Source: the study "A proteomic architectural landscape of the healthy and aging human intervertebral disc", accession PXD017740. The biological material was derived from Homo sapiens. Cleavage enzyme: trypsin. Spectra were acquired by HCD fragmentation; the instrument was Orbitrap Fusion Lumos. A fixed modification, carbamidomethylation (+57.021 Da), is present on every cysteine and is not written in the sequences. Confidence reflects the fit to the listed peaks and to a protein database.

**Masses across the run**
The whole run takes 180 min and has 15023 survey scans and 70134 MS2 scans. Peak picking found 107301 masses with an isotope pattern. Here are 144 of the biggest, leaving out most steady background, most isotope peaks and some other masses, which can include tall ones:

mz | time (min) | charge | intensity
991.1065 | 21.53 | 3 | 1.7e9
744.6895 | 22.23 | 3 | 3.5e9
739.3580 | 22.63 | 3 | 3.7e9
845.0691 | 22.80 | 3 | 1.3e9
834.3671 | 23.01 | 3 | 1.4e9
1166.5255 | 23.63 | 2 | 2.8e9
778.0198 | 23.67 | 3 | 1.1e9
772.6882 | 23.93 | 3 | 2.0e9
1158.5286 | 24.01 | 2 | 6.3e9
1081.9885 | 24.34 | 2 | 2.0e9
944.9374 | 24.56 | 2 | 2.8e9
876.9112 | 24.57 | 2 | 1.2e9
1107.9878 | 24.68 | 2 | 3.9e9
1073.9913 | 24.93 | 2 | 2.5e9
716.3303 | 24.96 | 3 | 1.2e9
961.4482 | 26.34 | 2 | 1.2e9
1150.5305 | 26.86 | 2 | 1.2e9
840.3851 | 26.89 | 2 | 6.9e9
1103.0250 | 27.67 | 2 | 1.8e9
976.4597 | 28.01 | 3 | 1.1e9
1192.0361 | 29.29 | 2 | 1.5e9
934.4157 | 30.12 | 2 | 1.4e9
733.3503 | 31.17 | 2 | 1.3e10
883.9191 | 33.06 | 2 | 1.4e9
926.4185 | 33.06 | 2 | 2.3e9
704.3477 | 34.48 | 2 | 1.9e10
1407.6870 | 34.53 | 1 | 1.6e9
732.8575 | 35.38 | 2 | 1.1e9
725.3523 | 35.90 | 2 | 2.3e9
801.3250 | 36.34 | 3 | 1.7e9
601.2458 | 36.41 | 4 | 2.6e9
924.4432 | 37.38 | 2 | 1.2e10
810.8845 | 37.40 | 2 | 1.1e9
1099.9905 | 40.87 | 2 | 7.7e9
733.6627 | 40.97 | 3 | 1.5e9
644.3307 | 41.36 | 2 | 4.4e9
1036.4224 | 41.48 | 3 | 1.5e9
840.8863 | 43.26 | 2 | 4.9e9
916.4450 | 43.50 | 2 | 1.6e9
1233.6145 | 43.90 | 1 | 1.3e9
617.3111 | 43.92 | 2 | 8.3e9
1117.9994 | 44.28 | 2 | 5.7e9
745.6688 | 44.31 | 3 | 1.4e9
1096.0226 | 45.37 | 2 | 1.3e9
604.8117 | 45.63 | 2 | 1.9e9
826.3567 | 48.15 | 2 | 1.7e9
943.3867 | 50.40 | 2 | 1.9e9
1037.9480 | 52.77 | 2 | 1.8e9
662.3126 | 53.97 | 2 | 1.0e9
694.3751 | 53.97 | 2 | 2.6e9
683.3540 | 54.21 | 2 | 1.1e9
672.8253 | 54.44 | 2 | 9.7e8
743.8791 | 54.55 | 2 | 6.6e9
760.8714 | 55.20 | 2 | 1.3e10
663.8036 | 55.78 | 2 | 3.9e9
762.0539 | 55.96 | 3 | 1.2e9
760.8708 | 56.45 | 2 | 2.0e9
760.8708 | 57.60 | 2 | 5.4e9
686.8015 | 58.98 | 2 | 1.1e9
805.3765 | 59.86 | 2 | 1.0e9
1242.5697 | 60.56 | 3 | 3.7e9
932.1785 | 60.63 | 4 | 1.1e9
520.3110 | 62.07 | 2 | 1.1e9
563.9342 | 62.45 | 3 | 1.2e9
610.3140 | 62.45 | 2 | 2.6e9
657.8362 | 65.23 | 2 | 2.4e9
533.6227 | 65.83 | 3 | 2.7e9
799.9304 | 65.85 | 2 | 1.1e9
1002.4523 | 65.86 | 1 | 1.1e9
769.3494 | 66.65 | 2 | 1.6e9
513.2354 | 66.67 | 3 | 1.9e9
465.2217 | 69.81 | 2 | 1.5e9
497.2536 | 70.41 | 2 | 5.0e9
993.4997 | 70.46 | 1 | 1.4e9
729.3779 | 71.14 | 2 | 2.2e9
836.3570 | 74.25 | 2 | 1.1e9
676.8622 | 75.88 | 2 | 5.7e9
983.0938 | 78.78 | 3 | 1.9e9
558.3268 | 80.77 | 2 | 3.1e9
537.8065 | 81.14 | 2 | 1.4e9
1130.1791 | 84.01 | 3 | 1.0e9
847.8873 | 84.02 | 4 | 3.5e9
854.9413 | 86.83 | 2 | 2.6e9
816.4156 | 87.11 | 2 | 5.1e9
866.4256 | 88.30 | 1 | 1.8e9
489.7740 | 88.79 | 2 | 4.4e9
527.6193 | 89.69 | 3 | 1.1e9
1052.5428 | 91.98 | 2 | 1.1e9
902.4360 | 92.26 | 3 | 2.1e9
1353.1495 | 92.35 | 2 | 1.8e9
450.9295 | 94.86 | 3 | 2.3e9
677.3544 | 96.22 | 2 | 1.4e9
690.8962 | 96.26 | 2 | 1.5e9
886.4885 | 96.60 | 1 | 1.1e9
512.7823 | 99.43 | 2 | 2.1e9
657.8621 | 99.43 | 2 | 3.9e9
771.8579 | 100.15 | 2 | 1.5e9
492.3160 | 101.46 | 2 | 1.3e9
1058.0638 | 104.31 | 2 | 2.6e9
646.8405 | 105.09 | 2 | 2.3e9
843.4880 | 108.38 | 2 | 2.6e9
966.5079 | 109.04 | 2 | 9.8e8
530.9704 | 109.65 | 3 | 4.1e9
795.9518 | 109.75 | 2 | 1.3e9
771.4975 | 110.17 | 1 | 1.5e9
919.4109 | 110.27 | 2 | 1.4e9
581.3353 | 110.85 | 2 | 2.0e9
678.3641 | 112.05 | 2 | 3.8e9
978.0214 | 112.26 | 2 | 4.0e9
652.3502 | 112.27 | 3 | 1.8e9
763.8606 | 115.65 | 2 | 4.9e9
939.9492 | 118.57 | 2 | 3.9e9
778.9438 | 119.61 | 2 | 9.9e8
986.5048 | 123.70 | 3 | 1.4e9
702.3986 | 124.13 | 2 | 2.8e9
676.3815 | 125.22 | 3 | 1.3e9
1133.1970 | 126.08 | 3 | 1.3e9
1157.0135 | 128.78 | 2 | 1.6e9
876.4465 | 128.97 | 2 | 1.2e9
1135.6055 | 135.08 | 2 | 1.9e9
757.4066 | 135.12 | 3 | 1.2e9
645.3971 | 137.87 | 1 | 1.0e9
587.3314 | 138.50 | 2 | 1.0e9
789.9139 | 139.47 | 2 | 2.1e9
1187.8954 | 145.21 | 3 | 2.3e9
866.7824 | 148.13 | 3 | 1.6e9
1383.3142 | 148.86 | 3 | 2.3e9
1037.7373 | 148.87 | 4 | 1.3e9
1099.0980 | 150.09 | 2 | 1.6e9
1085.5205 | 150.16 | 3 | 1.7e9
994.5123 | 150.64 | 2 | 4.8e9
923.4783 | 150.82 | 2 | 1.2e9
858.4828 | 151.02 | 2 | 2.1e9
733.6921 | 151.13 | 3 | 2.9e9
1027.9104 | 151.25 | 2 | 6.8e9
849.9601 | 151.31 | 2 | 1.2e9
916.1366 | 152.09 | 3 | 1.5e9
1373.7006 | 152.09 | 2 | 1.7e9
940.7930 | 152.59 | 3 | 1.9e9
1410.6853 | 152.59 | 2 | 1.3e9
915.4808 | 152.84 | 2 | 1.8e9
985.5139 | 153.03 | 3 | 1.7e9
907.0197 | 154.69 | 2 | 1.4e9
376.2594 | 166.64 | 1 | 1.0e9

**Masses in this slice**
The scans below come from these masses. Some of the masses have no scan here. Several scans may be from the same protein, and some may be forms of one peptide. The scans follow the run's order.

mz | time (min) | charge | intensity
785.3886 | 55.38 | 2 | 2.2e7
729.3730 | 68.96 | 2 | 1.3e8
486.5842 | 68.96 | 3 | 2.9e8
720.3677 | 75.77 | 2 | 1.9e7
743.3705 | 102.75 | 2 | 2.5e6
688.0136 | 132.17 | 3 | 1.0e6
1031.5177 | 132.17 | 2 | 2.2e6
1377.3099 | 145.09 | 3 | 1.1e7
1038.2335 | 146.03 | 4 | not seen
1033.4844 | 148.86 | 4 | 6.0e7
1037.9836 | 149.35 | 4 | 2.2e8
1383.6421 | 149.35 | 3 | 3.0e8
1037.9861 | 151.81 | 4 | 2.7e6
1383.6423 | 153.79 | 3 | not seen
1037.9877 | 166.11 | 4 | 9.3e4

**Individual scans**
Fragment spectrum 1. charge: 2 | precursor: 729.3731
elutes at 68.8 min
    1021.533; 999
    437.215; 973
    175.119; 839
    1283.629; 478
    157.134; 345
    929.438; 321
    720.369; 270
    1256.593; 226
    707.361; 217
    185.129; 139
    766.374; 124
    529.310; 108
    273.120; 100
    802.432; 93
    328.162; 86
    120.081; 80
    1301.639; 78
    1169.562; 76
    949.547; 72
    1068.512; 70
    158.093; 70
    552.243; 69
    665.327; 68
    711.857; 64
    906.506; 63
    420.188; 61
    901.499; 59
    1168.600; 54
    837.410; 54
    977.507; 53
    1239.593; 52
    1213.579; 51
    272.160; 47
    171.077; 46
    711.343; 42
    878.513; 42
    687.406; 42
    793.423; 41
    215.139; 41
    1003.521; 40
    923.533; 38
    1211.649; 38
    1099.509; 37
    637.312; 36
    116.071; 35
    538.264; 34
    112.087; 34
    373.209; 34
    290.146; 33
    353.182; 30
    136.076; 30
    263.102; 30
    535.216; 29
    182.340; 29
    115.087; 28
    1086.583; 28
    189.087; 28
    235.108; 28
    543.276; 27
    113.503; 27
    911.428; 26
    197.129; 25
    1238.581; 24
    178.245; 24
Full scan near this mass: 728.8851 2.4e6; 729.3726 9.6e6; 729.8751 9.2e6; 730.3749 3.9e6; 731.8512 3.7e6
Sequence: AISTRYTLDFDR
Estimated confidence: secure
Lower-ranked matches: n/a
From: Aggrecan core protein (ACAN, P16112)
Marked peaks: 112.087 is immonium R-NH3; 120.081 is immonium F; 136.076 is immonium Y; 157.134 is a2; 158.093 is y1-NH3; 171.077 is ST-H2O internal; 175.119 is y1; 185.129 is b2; 189.087 is ST internal; 197.129 is TL-H2O internal; 215.139 is TL internal; 235.108 is DF-CO internal; 263.102 is DF internal; 272.160 is b3; 273.120 is y2-NH3; 290.146 is y2; 373.209 is b4; 420.188 is y3-NH3; 437.215 is y3; 529.310 is b5; 535.216 is y4-NH3; 543.276 is y8 2+; 552.243 is y4; 637.312 is y10 2+; 665.327 is y5; 720.369 is p-H2O 2+; 766.374 is y6; 793.423 is b7; 878.513 is a8; 906.506 is b8; 911.428 is y7-H2O; 929.438 is y7; 1003.521 is b9-H2O; 1021.533 is b9; 1068.512 is y8-NH3; 1168.600 is b10; 1169.562 is y9-NH3; 1256.593 is y10-NH3; 1283.629 is b11

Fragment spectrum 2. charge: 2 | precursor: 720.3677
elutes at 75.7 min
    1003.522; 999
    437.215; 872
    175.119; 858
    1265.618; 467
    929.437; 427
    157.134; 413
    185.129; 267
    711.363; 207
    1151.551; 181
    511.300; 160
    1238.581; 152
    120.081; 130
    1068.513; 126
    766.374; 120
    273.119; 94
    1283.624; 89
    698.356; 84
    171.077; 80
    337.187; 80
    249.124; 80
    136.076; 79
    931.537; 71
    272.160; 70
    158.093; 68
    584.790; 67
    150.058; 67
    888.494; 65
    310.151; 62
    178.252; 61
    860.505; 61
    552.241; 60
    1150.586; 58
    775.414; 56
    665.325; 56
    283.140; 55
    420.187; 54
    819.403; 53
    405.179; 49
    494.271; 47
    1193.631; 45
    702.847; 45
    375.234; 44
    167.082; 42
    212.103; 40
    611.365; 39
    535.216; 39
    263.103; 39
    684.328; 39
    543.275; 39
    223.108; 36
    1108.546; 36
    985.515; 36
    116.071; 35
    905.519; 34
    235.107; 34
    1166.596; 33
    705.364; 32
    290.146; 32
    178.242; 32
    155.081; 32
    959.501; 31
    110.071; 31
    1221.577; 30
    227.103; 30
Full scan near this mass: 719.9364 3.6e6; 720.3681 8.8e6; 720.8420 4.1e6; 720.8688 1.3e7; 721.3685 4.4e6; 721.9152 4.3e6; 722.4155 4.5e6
Relative to scan 1, the neutral mass is about 18.01 Da lighter. Shared peaks include that scan's y1, y2, y3, y4, y5, y6, y7 and y8 2+. Moved by the same mass: that scan's b5 to 511.300, b7 to 775.414, b8 to 888.494, b9 to 1003.522, b10 to 1150.586.
Sequence: AIST(-h2o)RYTLDFDR
Estimated confidence: probable
Lower-ranked matches: n/a
From: Aggrecan core protein (ACAN, P16112)
Marked peaks: 120.081 is immonium F; 136.076 is immonium Y; 157.134 is a2; 158.093 is y1-NH3; 171.077 is ST(-h2o) internal; 175.119 is y1; 185.129 is b2; 235.107 is DF-CO internal; 263.103 is DF internal; 272.160 is b3; 273.119 is y2-NH3; 290.146 is y2; 337.187 is b4-H2O; 420.187 is y3-NH3; 437.215 is y3; 494.271 is b5-NH3; 511.300 is b5; 535.216 is y4-NH3; 543.275 is y8 2+; 552.241 is y4; 584.790 is y9 2+; 665.325 is y5; 711.363 is p-H2O 2+; 766.374 is y6; 775.414 is b7; 860.505 is a8; 888.494 is b8; 929.437 is y7; 985.515 is b9-H2O; 1003.522 is b9; 1068.513 is y8-NH3; 1150.586 is b10; 1151.551 is y9-NH3; 1238.581 is y10-NH3; 1265.618 is b11

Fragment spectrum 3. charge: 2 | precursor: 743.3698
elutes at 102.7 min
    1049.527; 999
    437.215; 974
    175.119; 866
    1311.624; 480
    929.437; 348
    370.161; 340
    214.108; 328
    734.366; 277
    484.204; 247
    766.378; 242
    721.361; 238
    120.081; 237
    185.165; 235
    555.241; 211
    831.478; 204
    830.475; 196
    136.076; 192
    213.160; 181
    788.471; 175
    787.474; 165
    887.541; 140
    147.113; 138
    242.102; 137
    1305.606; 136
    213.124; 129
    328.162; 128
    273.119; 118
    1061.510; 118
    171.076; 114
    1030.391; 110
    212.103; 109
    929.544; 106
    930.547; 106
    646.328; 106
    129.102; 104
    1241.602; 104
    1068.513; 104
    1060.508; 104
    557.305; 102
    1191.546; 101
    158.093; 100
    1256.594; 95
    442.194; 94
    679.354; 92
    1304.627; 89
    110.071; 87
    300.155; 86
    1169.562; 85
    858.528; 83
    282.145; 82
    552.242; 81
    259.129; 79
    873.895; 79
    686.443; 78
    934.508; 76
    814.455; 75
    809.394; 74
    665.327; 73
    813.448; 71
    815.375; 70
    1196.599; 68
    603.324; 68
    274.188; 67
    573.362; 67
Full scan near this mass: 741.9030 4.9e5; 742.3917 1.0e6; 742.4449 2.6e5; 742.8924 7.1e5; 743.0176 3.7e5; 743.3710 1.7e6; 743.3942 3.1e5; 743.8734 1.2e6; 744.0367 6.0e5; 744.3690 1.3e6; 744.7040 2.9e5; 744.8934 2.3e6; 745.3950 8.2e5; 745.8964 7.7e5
Relative to scan 1, the neutral mass is about 27.99 Da heavier. Shared peaks include scan 1's y1, y3, y4, y5, y6 and y7. Moved by the same mass: scan 1's b2 to 213.124, b3 to 300.155, b5 to 557.305, b8 to 934.508, b9 to 1049.527.
Sequence: (fo)-AISTRYTLDFDR
Estimated confidence: probable
Lower-ranked matches: n/a
From: Aggrecan core protein (ACAN, P16112)
Marked peaks: 120.081 is immonium F; 136.076 is immonium Y; 158.093 is y1-NH3; 175.119 is y1; 213.124 is b2; 273.119 is y2-NH3; 282.145 is b3-H2O; 300.155 is b3; 437.215 is y3; 552.242 is y4; 557.305 is b5; 665.327 is y5; 734.366 is p-H2O 2+; 766.378 is y6; 929.437 is y7; 934.508 is b8; 1049.527 is b9; 1068.513 is y8-NH3; 1169.562 is y9-NH3; 1196.599 is b10; 1256.594 is y10-NH3; 1311.624 is b11

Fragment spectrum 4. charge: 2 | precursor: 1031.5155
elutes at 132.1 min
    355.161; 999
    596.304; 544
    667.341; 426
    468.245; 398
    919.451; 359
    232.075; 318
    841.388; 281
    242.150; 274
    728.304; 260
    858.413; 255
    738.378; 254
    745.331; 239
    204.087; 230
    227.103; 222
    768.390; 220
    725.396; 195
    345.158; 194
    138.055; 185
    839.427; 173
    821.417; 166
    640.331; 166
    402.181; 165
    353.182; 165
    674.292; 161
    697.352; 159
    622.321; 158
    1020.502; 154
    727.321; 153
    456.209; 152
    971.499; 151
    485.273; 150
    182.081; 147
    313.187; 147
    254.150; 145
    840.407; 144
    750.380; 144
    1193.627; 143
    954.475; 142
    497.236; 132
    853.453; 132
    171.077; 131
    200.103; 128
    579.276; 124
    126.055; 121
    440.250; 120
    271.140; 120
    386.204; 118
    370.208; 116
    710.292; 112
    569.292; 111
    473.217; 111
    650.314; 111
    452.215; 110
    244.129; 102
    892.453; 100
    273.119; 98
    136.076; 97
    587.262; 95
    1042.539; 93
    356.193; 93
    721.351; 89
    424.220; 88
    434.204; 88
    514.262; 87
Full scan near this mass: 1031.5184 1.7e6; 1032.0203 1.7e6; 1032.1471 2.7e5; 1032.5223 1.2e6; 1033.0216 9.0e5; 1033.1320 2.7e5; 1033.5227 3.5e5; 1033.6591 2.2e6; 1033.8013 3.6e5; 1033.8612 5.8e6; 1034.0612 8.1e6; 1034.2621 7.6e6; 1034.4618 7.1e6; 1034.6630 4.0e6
Sequence: ACLQNSAIIATPEQLQAAY
Estimated confidence: secure
Lower-ranked matches: n/a
From: Aggrecan core protein (ACAN, P16112)
Marked peaks: 136.076 is immonium Y; 182.081 is y1; 232.075 is b2; 271.140 is QAA internal; 273.119 is NSA internal; 313.187 is LQA internal; 345.158 is b3; 355.161 is PEQ internal; 356.193 is LQN internal; 370.208 is QLQ internal; 386.204 is NSAI internal; 402.181 is CLQ internal; 434.204 is y4-H2O; 452.215 is y4; 456.209 is TPEQ internal; 468.245 is PEQL internal; 473.217 is b4; 587.262 is b5; 596.304 is PEQLQ internal; 667.341 is PEQLQA internal; 674.292 is b6; 727.321 is b7-H2O; 728.304 is b7-NH3; 745.331 is b7; 840.407 is b8-H2O; 841.388 is b8-NH3; 858.413 is b8; 919.451 is y8; 954.475 is b9-NH3; 971.499 is b9; 1020.502 is y9; 1042.539 is b10

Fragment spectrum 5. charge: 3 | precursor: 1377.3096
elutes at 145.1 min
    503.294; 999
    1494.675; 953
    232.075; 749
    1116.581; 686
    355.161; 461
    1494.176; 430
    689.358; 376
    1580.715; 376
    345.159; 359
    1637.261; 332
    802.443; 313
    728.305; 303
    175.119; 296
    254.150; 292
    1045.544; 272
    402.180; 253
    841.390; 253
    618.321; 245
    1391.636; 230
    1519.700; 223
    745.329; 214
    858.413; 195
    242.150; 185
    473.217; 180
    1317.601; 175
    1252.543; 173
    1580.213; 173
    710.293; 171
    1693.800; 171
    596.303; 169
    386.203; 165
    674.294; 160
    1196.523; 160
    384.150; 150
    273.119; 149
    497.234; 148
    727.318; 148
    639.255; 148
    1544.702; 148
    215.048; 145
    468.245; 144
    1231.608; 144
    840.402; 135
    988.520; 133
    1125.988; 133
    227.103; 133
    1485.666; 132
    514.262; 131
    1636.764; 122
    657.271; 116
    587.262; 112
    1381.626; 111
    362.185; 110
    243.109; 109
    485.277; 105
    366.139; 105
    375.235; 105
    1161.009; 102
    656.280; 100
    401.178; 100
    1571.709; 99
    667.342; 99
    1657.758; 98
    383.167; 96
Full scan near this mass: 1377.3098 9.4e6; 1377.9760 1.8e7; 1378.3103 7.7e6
Against scan 4, the neutral mass is about 2067.89 Da heavier. Shared peaks include scan 4's b2, b3, b4, b5, b6, b7 and b8.
Sequence: ACLQNSAIIATPEQLQAAYED(-h2o)GFHQCDAGWLADQTVR
Estimated confidence: uncertain
Lower-ranked matches: ACLQNSAIIATPEQLQAAYE(-h2o)DGFHQCDAGWLADQTVR [outside chance]
From: Aggrecan core protein (ACAN, P16112)
Marked peaks, taking the likeliest candidate: 175.119 is y1; 227.103 is PE internal; 232.075 is b2; 242.150 is LQ internal; 243.109 is QN internal; 273.119 is NSA internal; 345.159 is b3; 355.161 is PEQ internal; 375.235 is y3; 386.203 is NSAI internal; 401.178 is QNSA internal; 402.180 is CLQ internal; 468.245 is PEQL internal; 473.217 is b4; 503.294 is y4; 587.262 is b5; 596.303 is PEQLQ internal; 618.321 is y5; 656.280 is b6-H2O; 657.271 is b6-NH3; 667.342 is PEQLQA internal; 674.294 is b6; 689.358 is y6; 727.318 is b7-H2O; 728.305 is b7-NH3; 745.329 is b7; 802.443 is y7; 840.402 is b8-H2O; 841.390 is b8-NH3; 858.413 is b8; 988.520 is y8; 1045.544 is y9; 1116.581 is y10; 1161.009 is y20 2+; 1196.523 is y21 2+; 1231.608 is y11; 1391.636 is y12; 1485.666 is y26-NH3 2+; 1494.176 is y26 2+; 1494.675 is y26 2+ 13C; 1519.700 is y13; 1544.702 is y27 2+; 1571.709 is b29 2+; 1580.213 is y28 2+; 1580.715 is y28 2+ 13C; 1636.764 is y29 2+; 1637.261 is y29 2+ 13C

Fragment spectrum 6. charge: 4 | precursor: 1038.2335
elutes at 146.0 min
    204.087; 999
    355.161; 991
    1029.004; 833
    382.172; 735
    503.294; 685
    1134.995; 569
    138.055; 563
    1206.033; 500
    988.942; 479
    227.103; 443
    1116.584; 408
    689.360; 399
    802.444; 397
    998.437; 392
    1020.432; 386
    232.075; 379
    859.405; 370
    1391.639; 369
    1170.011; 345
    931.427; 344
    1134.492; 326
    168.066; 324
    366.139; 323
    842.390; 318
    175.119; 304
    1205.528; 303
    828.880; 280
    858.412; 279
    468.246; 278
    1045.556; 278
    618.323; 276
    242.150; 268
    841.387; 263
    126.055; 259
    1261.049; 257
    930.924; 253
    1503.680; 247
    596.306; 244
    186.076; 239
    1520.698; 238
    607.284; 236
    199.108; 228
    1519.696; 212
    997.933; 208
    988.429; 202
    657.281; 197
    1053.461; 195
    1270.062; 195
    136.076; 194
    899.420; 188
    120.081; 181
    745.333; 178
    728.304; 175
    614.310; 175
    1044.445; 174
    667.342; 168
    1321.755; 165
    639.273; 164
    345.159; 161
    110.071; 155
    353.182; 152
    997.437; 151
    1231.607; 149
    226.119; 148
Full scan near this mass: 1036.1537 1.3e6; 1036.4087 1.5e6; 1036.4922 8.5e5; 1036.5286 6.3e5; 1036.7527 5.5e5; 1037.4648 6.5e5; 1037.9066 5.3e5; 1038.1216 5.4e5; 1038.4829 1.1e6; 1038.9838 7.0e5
Sequence: ACLQNSAIIATPEQLQ(deam)AAYEDGFHQCDAGWLADQTVR isolated at M+1
Estimated confidence: probable
Lower-ranked matches: n/a
From: Aggrecan core protein (ACAN, P16112)
Marked peaks: 110.071 is immonium H; 120.081 is immonium F; 136.076 is immonium Y; 175.119 is y1; 232.075 is b2; 345.159 is b3; 355.161 is PEQ internal; 468.246 is PEQL internal; 503.294 is y4; 618.323 is y5; 689.360 is y6; 728.304 is b7-NH3; 745.333 is b7; 802.444 is y7; 828.880 is y14 2+; 841.387 is b8-NH3; 842.390 is b8-NH3 13C; 858.412 is b8; 930.924 is y16 2+; 931.427 is y16 2+ 13C; 988.429 is y17 2+; 1044.445 is y18-NH3 2+; 1045.556 is y9; 1116.584 is y10; 1134.492 is y19 2+; 1134.995 is y19 2+ 13C; 1170.011 is y20 2+; 1205.528 is y21 2+; 1206.033 is y21 2+ 13C; 1231.607 is y11; 1261.049 is y22-H2O 2+; 1270.062 is y22 2+; 1391.639 is y12; 1503.680 is y26 2+; 1519.696 is y13; 1520.698 is y13 13C

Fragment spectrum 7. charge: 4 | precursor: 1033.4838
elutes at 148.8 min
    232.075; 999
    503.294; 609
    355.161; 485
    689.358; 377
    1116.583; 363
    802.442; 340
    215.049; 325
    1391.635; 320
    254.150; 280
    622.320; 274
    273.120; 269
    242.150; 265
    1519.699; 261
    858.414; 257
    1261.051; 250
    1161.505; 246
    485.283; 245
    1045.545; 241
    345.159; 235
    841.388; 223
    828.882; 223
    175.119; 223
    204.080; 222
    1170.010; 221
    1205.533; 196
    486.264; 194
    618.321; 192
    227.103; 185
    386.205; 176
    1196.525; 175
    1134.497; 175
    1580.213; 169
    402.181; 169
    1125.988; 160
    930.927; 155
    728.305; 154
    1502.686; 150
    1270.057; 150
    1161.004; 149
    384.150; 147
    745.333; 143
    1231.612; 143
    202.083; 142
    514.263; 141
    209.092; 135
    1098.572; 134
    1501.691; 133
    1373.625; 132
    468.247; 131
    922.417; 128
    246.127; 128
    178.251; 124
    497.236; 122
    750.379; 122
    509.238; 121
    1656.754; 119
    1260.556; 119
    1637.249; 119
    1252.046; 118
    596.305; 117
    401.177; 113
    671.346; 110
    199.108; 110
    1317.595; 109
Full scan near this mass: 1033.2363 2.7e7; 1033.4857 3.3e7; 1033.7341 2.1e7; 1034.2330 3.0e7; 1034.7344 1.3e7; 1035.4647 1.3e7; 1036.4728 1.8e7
Against scan 4, the neutral mass is about 2068.89 Da heavier. The peaks in common include that scan's b2, b3, b7 and b8.
Sequence: ACLQNSAIIATPEQLQ(-nh3)AAYEDGFHQCDAGWLADQTVR
Estimated confidence: favoured
Lower-ranked matches: n/a
From: Aggrecan core protein (ACAN, P16112), if the peptide is right
Marked peaks: 175.119 is y1; 199.108 is TP internal; 202.083 is NS internal; 204.080 is a2; 209.092 is PE-H2O internal; 227.103 is PE internal; 232.075 is b2; 242.150 is LQ internal; 273.120 is NSA internal; 345.159 is b3; 355.161 is PEQ internal; 386.205 is NSAI internal; 401.177 is QNSA internal; 402.181 is CLQ internal; 468.247 is PEQL internal; 485.283 is y4-H2O; 486.264 is y4-NH3; 503.294 is y4; 618.321 is y5; 671.346 is y6-H2O; 689.358 is y6; 728.305 is b7-NH3; 745.333 is b7; 802.442 is y7; 828.882 is y14 2+; 841.388 is b8-NH3; 858.414 is b8; 922.417 is y16-NH3 2+; 930.927 is y16 2+; 1045.545 is y9; 1098.572 is y10-H2O; 1116.583 is y10; 1125.988 is y19-NH3 2+; 1134.497 is y19 2+; 1161.004 is y20-H2O 2+; 1161.505 is y20-NH3 2+; 1170.010 is y20 2+; 1196.525 is y21-H2O 2+; 1205.533 is y21 2+; 1231.612 is y11; 1252.046 is y22-H2O 2+; 1261.051 is y22 2+; 1317.595 is y23 2+; 1373.625 is y12-H2O; 1391.635 is y12; 1501.691 is y13-H2O; 1502.686 is y13-NH3; 1519.699 is y13; 1637.249 is y29 2+; 1656.754 is y14

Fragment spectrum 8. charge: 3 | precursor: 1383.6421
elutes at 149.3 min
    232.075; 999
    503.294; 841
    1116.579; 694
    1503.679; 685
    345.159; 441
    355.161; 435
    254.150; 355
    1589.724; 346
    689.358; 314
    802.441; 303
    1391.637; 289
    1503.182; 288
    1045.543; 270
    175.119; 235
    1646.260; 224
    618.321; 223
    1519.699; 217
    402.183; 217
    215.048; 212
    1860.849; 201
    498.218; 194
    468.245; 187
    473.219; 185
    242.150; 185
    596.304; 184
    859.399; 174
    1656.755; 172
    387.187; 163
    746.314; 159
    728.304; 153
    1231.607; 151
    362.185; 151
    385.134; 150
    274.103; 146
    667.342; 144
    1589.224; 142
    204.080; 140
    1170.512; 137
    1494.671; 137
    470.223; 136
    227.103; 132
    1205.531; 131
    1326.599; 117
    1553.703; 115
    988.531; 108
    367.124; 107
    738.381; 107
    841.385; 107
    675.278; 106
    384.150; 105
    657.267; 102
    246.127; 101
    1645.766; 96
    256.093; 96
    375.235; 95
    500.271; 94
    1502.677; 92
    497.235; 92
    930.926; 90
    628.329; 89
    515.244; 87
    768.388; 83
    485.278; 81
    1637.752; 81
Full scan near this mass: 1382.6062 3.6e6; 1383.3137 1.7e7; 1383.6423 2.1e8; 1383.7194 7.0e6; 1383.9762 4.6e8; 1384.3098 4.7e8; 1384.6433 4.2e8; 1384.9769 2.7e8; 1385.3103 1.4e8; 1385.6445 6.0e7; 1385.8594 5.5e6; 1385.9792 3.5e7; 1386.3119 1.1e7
Against scan 4, this peptide measures about 2086.89 Da heavier. Recurring here: that scan's b2, b3 and b4.
Sequence: ACLQN(deam)SAIIATPEQLQAAYEDGFHQCDAGWLADQTVR
Estimated confidence: probable
Lower-ranked matches: n/a
From: Aggrecan core protein (ACAN, P16112)
Marked peaks: 175.119 is y1; 204.080 is a2; 227.103 is PE internal; 232.075 is b2; 242.150 is LQ internal; 256.093 is N(deam)SA-H2O internal; 274.103 is N(deam)SA internal; 345.159 is b3; 355.161 is PEQ internal; 375.235 is y3; 387.187 is N(deam)SAI internal; 402.183 is CLQ internal; 468.245 is PEQL internal; 473.219 is b4; 485.278 is y4-H2O; 503.294 is y4; 596.304 is PEQLQ internal; 618.321 is y5; 657.267 is b6-H2O; 667.342 is PEQLQA internal; 675.278 is b6; 689.358 is y6; 728.304 is b7-H2O; 746.314 is b7; 802.441 is y7; 841.385 is b8-H2O; 859.399 is b8; 930.926 is y16 2+; 988.531 is y8; 1045.543 is y9; 1116.579 is y10; 1205.531 is y21 2+; 1231.607 is y11; 1391.637 is y12; 1494.671 is y26-NH3 2+; 1502.677 is y13-NH3; 1503.182 is y26 2+; 1503.679 is y26 2+ 13C; 1519.699 is y13; 1553.703 is y27 2+; 1589.224 is y28 2+; 1589.724 is y28 2+ 13C; 1645.766 is y29 2+; 1646.260 is y29 2+ 13C; 1656.755 is y14; 1860.849 is y16

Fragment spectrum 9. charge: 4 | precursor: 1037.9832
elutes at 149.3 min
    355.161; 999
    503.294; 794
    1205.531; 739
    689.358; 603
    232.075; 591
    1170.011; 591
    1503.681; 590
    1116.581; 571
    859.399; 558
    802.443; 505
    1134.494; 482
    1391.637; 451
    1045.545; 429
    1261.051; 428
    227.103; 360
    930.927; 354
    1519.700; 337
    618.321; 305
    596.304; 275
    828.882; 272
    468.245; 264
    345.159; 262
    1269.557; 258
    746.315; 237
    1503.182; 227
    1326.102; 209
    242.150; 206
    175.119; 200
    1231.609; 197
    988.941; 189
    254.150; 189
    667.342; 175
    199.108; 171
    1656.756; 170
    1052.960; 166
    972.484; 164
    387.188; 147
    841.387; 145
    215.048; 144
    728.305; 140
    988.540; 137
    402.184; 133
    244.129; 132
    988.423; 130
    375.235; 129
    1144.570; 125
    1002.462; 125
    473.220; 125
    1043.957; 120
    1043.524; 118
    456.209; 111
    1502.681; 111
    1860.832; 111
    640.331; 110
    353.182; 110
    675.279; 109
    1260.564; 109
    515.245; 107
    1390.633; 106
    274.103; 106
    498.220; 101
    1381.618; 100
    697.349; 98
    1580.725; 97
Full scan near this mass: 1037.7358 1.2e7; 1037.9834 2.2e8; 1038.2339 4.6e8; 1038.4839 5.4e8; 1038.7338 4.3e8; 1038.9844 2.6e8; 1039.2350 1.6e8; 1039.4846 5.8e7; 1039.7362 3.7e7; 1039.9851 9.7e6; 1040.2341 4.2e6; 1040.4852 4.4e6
The same neutral mass as scan 8, in a different charge state and at about the same time. Recurring here: that scan's y11, y12, y13, y14, y16, y16 2+, y21 2+ and y26 2+.
Sequence: ACLQN(deam)SAIIATPEQLQAAYEDGFHQCDAGWLADQTVR
Estimated confidence: probable
Lower-ranked matches: ACLQ(deam)NSAIIATPEQLQAAYEDGFHQCDAGWLADQTVR [outside chance]
From: Aggrecan core protein (ACAN, P16112)
Marked peaks, taking the likeliest candidate: 175.119 is y1; 199.108 is TP internal; 227.103 is PE internal; 232.075 is b2; 242.150 is LQ internal; 274.103 is N(deam)SA internal; 345.159 is b3; 355.161 is PEQ internal; 375.235 is y3; 387.188 is N(deam)SAI internal; 402.184 is CLQ internal; 456.209 is TPEQ internal; 468.245 is PEQL internal; 473.220 is b4; 503.294 is y4; 596.304 is PEQLQ internal; 618.321 is y5; 667.342 is PEQLQA internal; 675.279 is b6; 689.358 is y6; 728.305 is b7-H2O; 746.315 is b7; 802.443 is y7; 828.882 is y14 2+; 841.387 is b8-H2O; 859.399 is b8; 930.927 is y16 2+; 972.484 is b9; 1002.462 is y26 3+; 1043.524 is b10; 1043.957 is y18-H2O 2+; 1045.545 is y9; 1052.960 is y18 2+; 1116.581 is y10; 1134.494 is y19 2+; 1144.570 is b11; 1170.011 is y20 2+; 1205.531 is y21 2+; 1231.609 is y11; 1260.564 is y22-H2O 2+; 1261.051 is y22-NH3 2+; 1269.557 is y22 2+; 1326.102 is y23 2+; 1381.618 is y24-NH3 2+; 1391.637 is y12; 1502.681 is y13-NH3; 1503.182 is y26 2+; 1503.681 is y26 2+ 13C; 1519.700 is y13; 1656.756 is y14; 1860.832 is y16

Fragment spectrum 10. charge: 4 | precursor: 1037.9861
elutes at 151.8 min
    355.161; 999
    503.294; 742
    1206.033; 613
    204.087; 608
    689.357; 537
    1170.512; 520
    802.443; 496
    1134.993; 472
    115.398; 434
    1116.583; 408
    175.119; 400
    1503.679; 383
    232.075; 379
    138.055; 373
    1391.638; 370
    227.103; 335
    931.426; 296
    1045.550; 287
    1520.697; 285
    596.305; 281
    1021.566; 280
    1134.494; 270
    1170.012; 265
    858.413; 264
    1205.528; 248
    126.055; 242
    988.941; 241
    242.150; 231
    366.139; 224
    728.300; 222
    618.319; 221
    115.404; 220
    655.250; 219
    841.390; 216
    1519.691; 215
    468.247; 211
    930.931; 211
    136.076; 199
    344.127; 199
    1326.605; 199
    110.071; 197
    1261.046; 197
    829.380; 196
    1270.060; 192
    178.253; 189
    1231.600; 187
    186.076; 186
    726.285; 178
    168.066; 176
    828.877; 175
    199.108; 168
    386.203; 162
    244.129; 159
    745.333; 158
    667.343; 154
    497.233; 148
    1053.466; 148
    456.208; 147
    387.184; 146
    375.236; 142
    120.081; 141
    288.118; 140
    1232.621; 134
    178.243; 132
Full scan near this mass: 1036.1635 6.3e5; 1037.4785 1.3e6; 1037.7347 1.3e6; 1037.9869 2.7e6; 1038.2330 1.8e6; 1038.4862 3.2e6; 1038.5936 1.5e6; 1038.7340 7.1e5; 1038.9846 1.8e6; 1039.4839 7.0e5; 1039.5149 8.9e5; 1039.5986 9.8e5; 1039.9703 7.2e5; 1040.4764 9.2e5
Sequence: ACLQNSAIIATPEQLQAAYEDGFHQ(deam)CDAGWLADQTVR
Estimated confidence: uncertain
Lower-ranked matches: ACLQNSAIIATPEQLQAAYEDGFHQCDAGWLADQTVR isolated at M+1 [uncertain]; ACLQNSAIIATPEQLQ(deam)AAYEDGFHQCDAGWLADQTVR [outside chance]
From: Aggrecan core protein (ACAN, P16112)
Marked peaks, taking the likeliest candidate: 110.071 is immonium H; 120.081 is immonium F; 136.076 is immonium Y; 175.119 is y1; 199.108 is TP internal; 227.103 is PE internal; 232.075 is b2; 242.150 is LQ internal; 355.161 is PEQ internal; 375.236 is y3; 386.203 is NSAI internal; 456.208 is TPEQ internal; 468.247 is PEQL internal; 503.294 is y4; 596.305 is PEQLQ internal; 618.319 is y5; 667.343 is PEQLQA internal; 689.357 is y6; 728.300 is b7-NH3; 745.333 is b7; 802.443 is y7; 829.380 is y14 2+; 841.390 is b8-NH3; 858.413 is b8; 931.426 is y16 2+; 988.941 is y17 2+; 1045.550 is y9; 1053.466 is y18 2+; 1116.583 is y10; 1134.993 is y19 2+; 1170.512 is y20 2+; 1206.033 is y21 2+; 1231.600 is y11; 1261.046 is y22-H2O 2+; 1270.060 is y22 2+; 1326.605 is y23 2+; 1391.638 is y12; 1503.679 is y26 2+; 1520.697 is y13

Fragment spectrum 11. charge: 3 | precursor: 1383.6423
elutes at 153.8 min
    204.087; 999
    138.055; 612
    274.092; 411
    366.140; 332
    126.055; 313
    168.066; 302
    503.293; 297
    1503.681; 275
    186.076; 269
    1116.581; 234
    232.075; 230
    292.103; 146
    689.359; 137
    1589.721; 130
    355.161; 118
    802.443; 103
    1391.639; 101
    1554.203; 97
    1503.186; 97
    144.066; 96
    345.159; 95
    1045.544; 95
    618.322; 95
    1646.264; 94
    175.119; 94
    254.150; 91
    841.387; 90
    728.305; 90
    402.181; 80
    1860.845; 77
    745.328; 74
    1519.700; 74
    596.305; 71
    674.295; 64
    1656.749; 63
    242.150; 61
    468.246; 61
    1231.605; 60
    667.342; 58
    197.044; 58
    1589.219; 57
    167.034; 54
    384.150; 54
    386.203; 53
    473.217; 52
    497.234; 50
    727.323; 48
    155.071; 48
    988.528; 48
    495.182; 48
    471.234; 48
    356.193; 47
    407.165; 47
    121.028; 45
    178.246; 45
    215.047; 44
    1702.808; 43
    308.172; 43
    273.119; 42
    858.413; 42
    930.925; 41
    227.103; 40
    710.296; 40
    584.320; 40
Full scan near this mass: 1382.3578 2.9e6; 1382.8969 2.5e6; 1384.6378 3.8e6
Sequence: ACLQNSAIIATPEQLQ(deam)AAYEDGFHQCDAGWLADQTVR
Estimated confidence: uncertain
Lower-ranked matches: ACLQNSAIIATPEQ(deam)LQAAYEDGFHQCDAGWLADQTVR [uncertain]
From: Aggrecan core protein (ACAN, P16112)
Marked peaks, taking the likeliest candidate: 175.119 is y1; 232.075 is b2; 273.119 is NSA internal; 345.159 is b3; 355.161 is PEQ internal; 356.193 is LQN internal; 386.203 is NSAI internal; 402.181 is CLQ internal; 468.246 is PEQL internal; 473.217 is b4; 503.293 is y4; 618.322 is y5; 674.295 is b6; 689.359 is y6; 727.323 is b7-H2O; 728.305 is b7-NH3; 745.328 is b7; 802.443 is y7; 841.387 is b8-NH3; 858.413 is b8; 930.925 is y16 2+; 988.528 is y8; 1045.544 is y9; 1116.581 is y10; 1231.605 is y11; 1391.639 is y12; 1503.681 is y26 2+; 1519.700 is y13; 1554.203 is y27 2+; 1589.721 is y28 2+; 1646.264 is y29 2+; 1656.749 is y14; 1702.808 is y30 2+; 1860.845 is y16

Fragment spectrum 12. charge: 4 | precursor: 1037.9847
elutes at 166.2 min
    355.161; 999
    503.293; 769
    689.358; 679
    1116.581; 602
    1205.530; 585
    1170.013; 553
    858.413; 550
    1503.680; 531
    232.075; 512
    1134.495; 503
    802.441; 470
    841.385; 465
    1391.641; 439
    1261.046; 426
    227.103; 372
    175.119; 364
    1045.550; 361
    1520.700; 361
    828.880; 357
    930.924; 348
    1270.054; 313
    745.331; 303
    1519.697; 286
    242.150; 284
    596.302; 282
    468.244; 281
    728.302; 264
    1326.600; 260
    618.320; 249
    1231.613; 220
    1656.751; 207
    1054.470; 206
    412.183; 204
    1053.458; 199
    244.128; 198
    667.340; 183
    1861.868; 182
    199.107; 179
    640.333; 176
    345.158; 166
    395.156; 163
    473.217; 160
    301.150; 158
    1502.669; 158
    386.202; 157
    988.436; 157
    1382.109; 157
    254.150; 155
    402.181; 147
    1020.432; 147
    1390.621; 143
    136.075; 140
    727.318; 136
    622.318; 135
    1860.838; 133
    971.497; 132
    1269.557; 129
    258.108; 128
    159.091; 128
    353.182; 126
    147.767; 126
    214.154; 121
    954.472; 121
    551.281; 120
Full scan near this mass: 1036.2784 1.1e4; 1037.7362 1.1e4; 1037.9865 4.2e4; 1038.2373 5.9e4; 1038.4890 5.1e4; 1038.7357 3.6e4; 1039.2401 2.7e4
The same neutral mass as scan 8, in a different charge state, but 17 min later. A modification may sit on another residue here, which would move the fragments between the two sites. Shared peaks include that scan's y10, y11, y12, y13, y14, y16, y16 2+ and y21 2+.
Sequence: ACLQNSAIIATPEQLQ(deam)AAYEDGFHQCDAGWLADQTVR
Estimated confidence: uncertain
Lower-ranked matches: ACLQNSAIIATPEQ(deam)LQAAYEDGFHQCDAGWLADQTVR [outside chance]; ACLQNSAIIATPEQLQAAYEDGFHQCDAGWLADQTVR isolated at M+1 [outside chance]
From: Aggrecan core protein (ACAN, P16112)
Marked peaks, taking the likeliest candidate: 136.075 is immonium Y; 159.091 is immonium W; 175.119 is y1; 199.107 is TP internal; 214.154 is LQ-CO internal; 227.103 is PE internal; 232.075 is b2; 242.150 is LQ internal; 258.108 is EQ internal; 301.150 is y5-NH3 2+; 345.158 is b3; 355.161 is PEQ internal; 386.202 is NSAI internal; 402.181 is CLQ internal; 468.244 is PEQL internal; 473.217 is b4; 503.293 is y4; 618.320 is y5; 689.358 is y6; 727.318 is b7-H2O; 728.302 is b7-NH3; 745.331 is b7; 802.441 is y7; 828.880 is y14 2+; 841.385 is b8-NH3; 858.413 is b8; 930.924 is y16 2+; 954.472 is b9-NH3; 971.497 is b9; 988.436 is y17 2+; 1045.550 is y9; 1116.581 is y10; 1134.495 is y19 2+; 1170.013 is y20 2+; 1205.530 is y21 2+; 1231.613 is y11; 1261.046 is y22-H2O 2+; 1270.054 is y22 2+; 1326.600 is y23 2+; 1382.109 is y24-NH3 2+; 1390.621 is y24 2+; 1391.641 is y12; 1502.669 is y13-NH3; 1503.680 is y26 2+; 1519.697 is y13; 1520.700 is y13 13C; 1656.751 is y14; 1860.838 is y16

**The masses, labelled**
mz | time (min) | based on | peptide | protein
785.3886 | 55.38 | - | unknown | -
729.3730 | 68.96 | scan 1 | AISTRYTLDFDR | ACAN
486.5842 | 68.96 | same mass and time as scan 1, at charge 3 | AISTRYTLDFDR | ACAN
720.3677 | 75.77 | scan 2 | AIST(-h2o)RYTLDFDR | ACAN
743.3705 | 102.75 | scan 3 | (fo)-AISTRYTLDFDR | ACAN
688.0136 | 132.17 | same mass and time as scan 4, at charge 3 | ACLQNSAIIATPEQLQAAY | ACAN
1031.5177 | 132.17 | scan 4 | ACLQNSAIIATPEQLQAAY | ACAN
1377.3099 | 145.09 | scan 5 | ACLQNSAIIATPEQLQAAYED(-h2o)GFHQCDAGWLADQTVR (site uncertain) | ACAN
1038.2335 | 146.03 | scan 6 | ACLQNSAIIATPEQLQ(deam)AAYEDGFHQCDAGWLADQTVR isolated at M+1 | ACAN
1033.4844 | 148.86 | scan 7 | ACLQNSAIIATPEQLQ(-nh3)AAYEDGFHQCDAGWLADQTVR (uncertain) | ACAN, if the peptide is right
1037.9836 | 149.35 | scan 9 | ACLQN(deam)SAIIATPEQLQAAYEDGFHQCDAGWLADQTVR (site uncertain) | ACAN
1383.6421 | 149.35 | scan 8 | ACLQN(deam)SAIIATPEQLQAAYEDGFHQCDAGWLADQTVR | ACAN
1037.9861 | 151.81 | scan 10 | ACLQNSAIIATPEQLQAAYEDGFHQ(deam)CDAGWLADQTVR (modification uncertain) | ACAN
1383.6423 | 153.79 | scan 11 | ACLQNSAIIATPEQLQ(deam)AAYEDGFHQCDAGWLADQTVR (site uncertain) | ACAN
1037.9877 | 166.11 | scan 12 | ACLQNSAIIATPEQLQ(deam)AAYEDGFHQCDAGWLADQTVR (modification uncertain) | ACAN

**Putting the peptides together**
- Scans 1, 2, 3, 4, 5, 6, 8, 9, 10, 11 and 12: 3 peptides of Aggrecan core protein (ACAN, P16112). These scans cover residues 159-170 and 174-210 of its 2530 residues. Scan 7 may belong here too.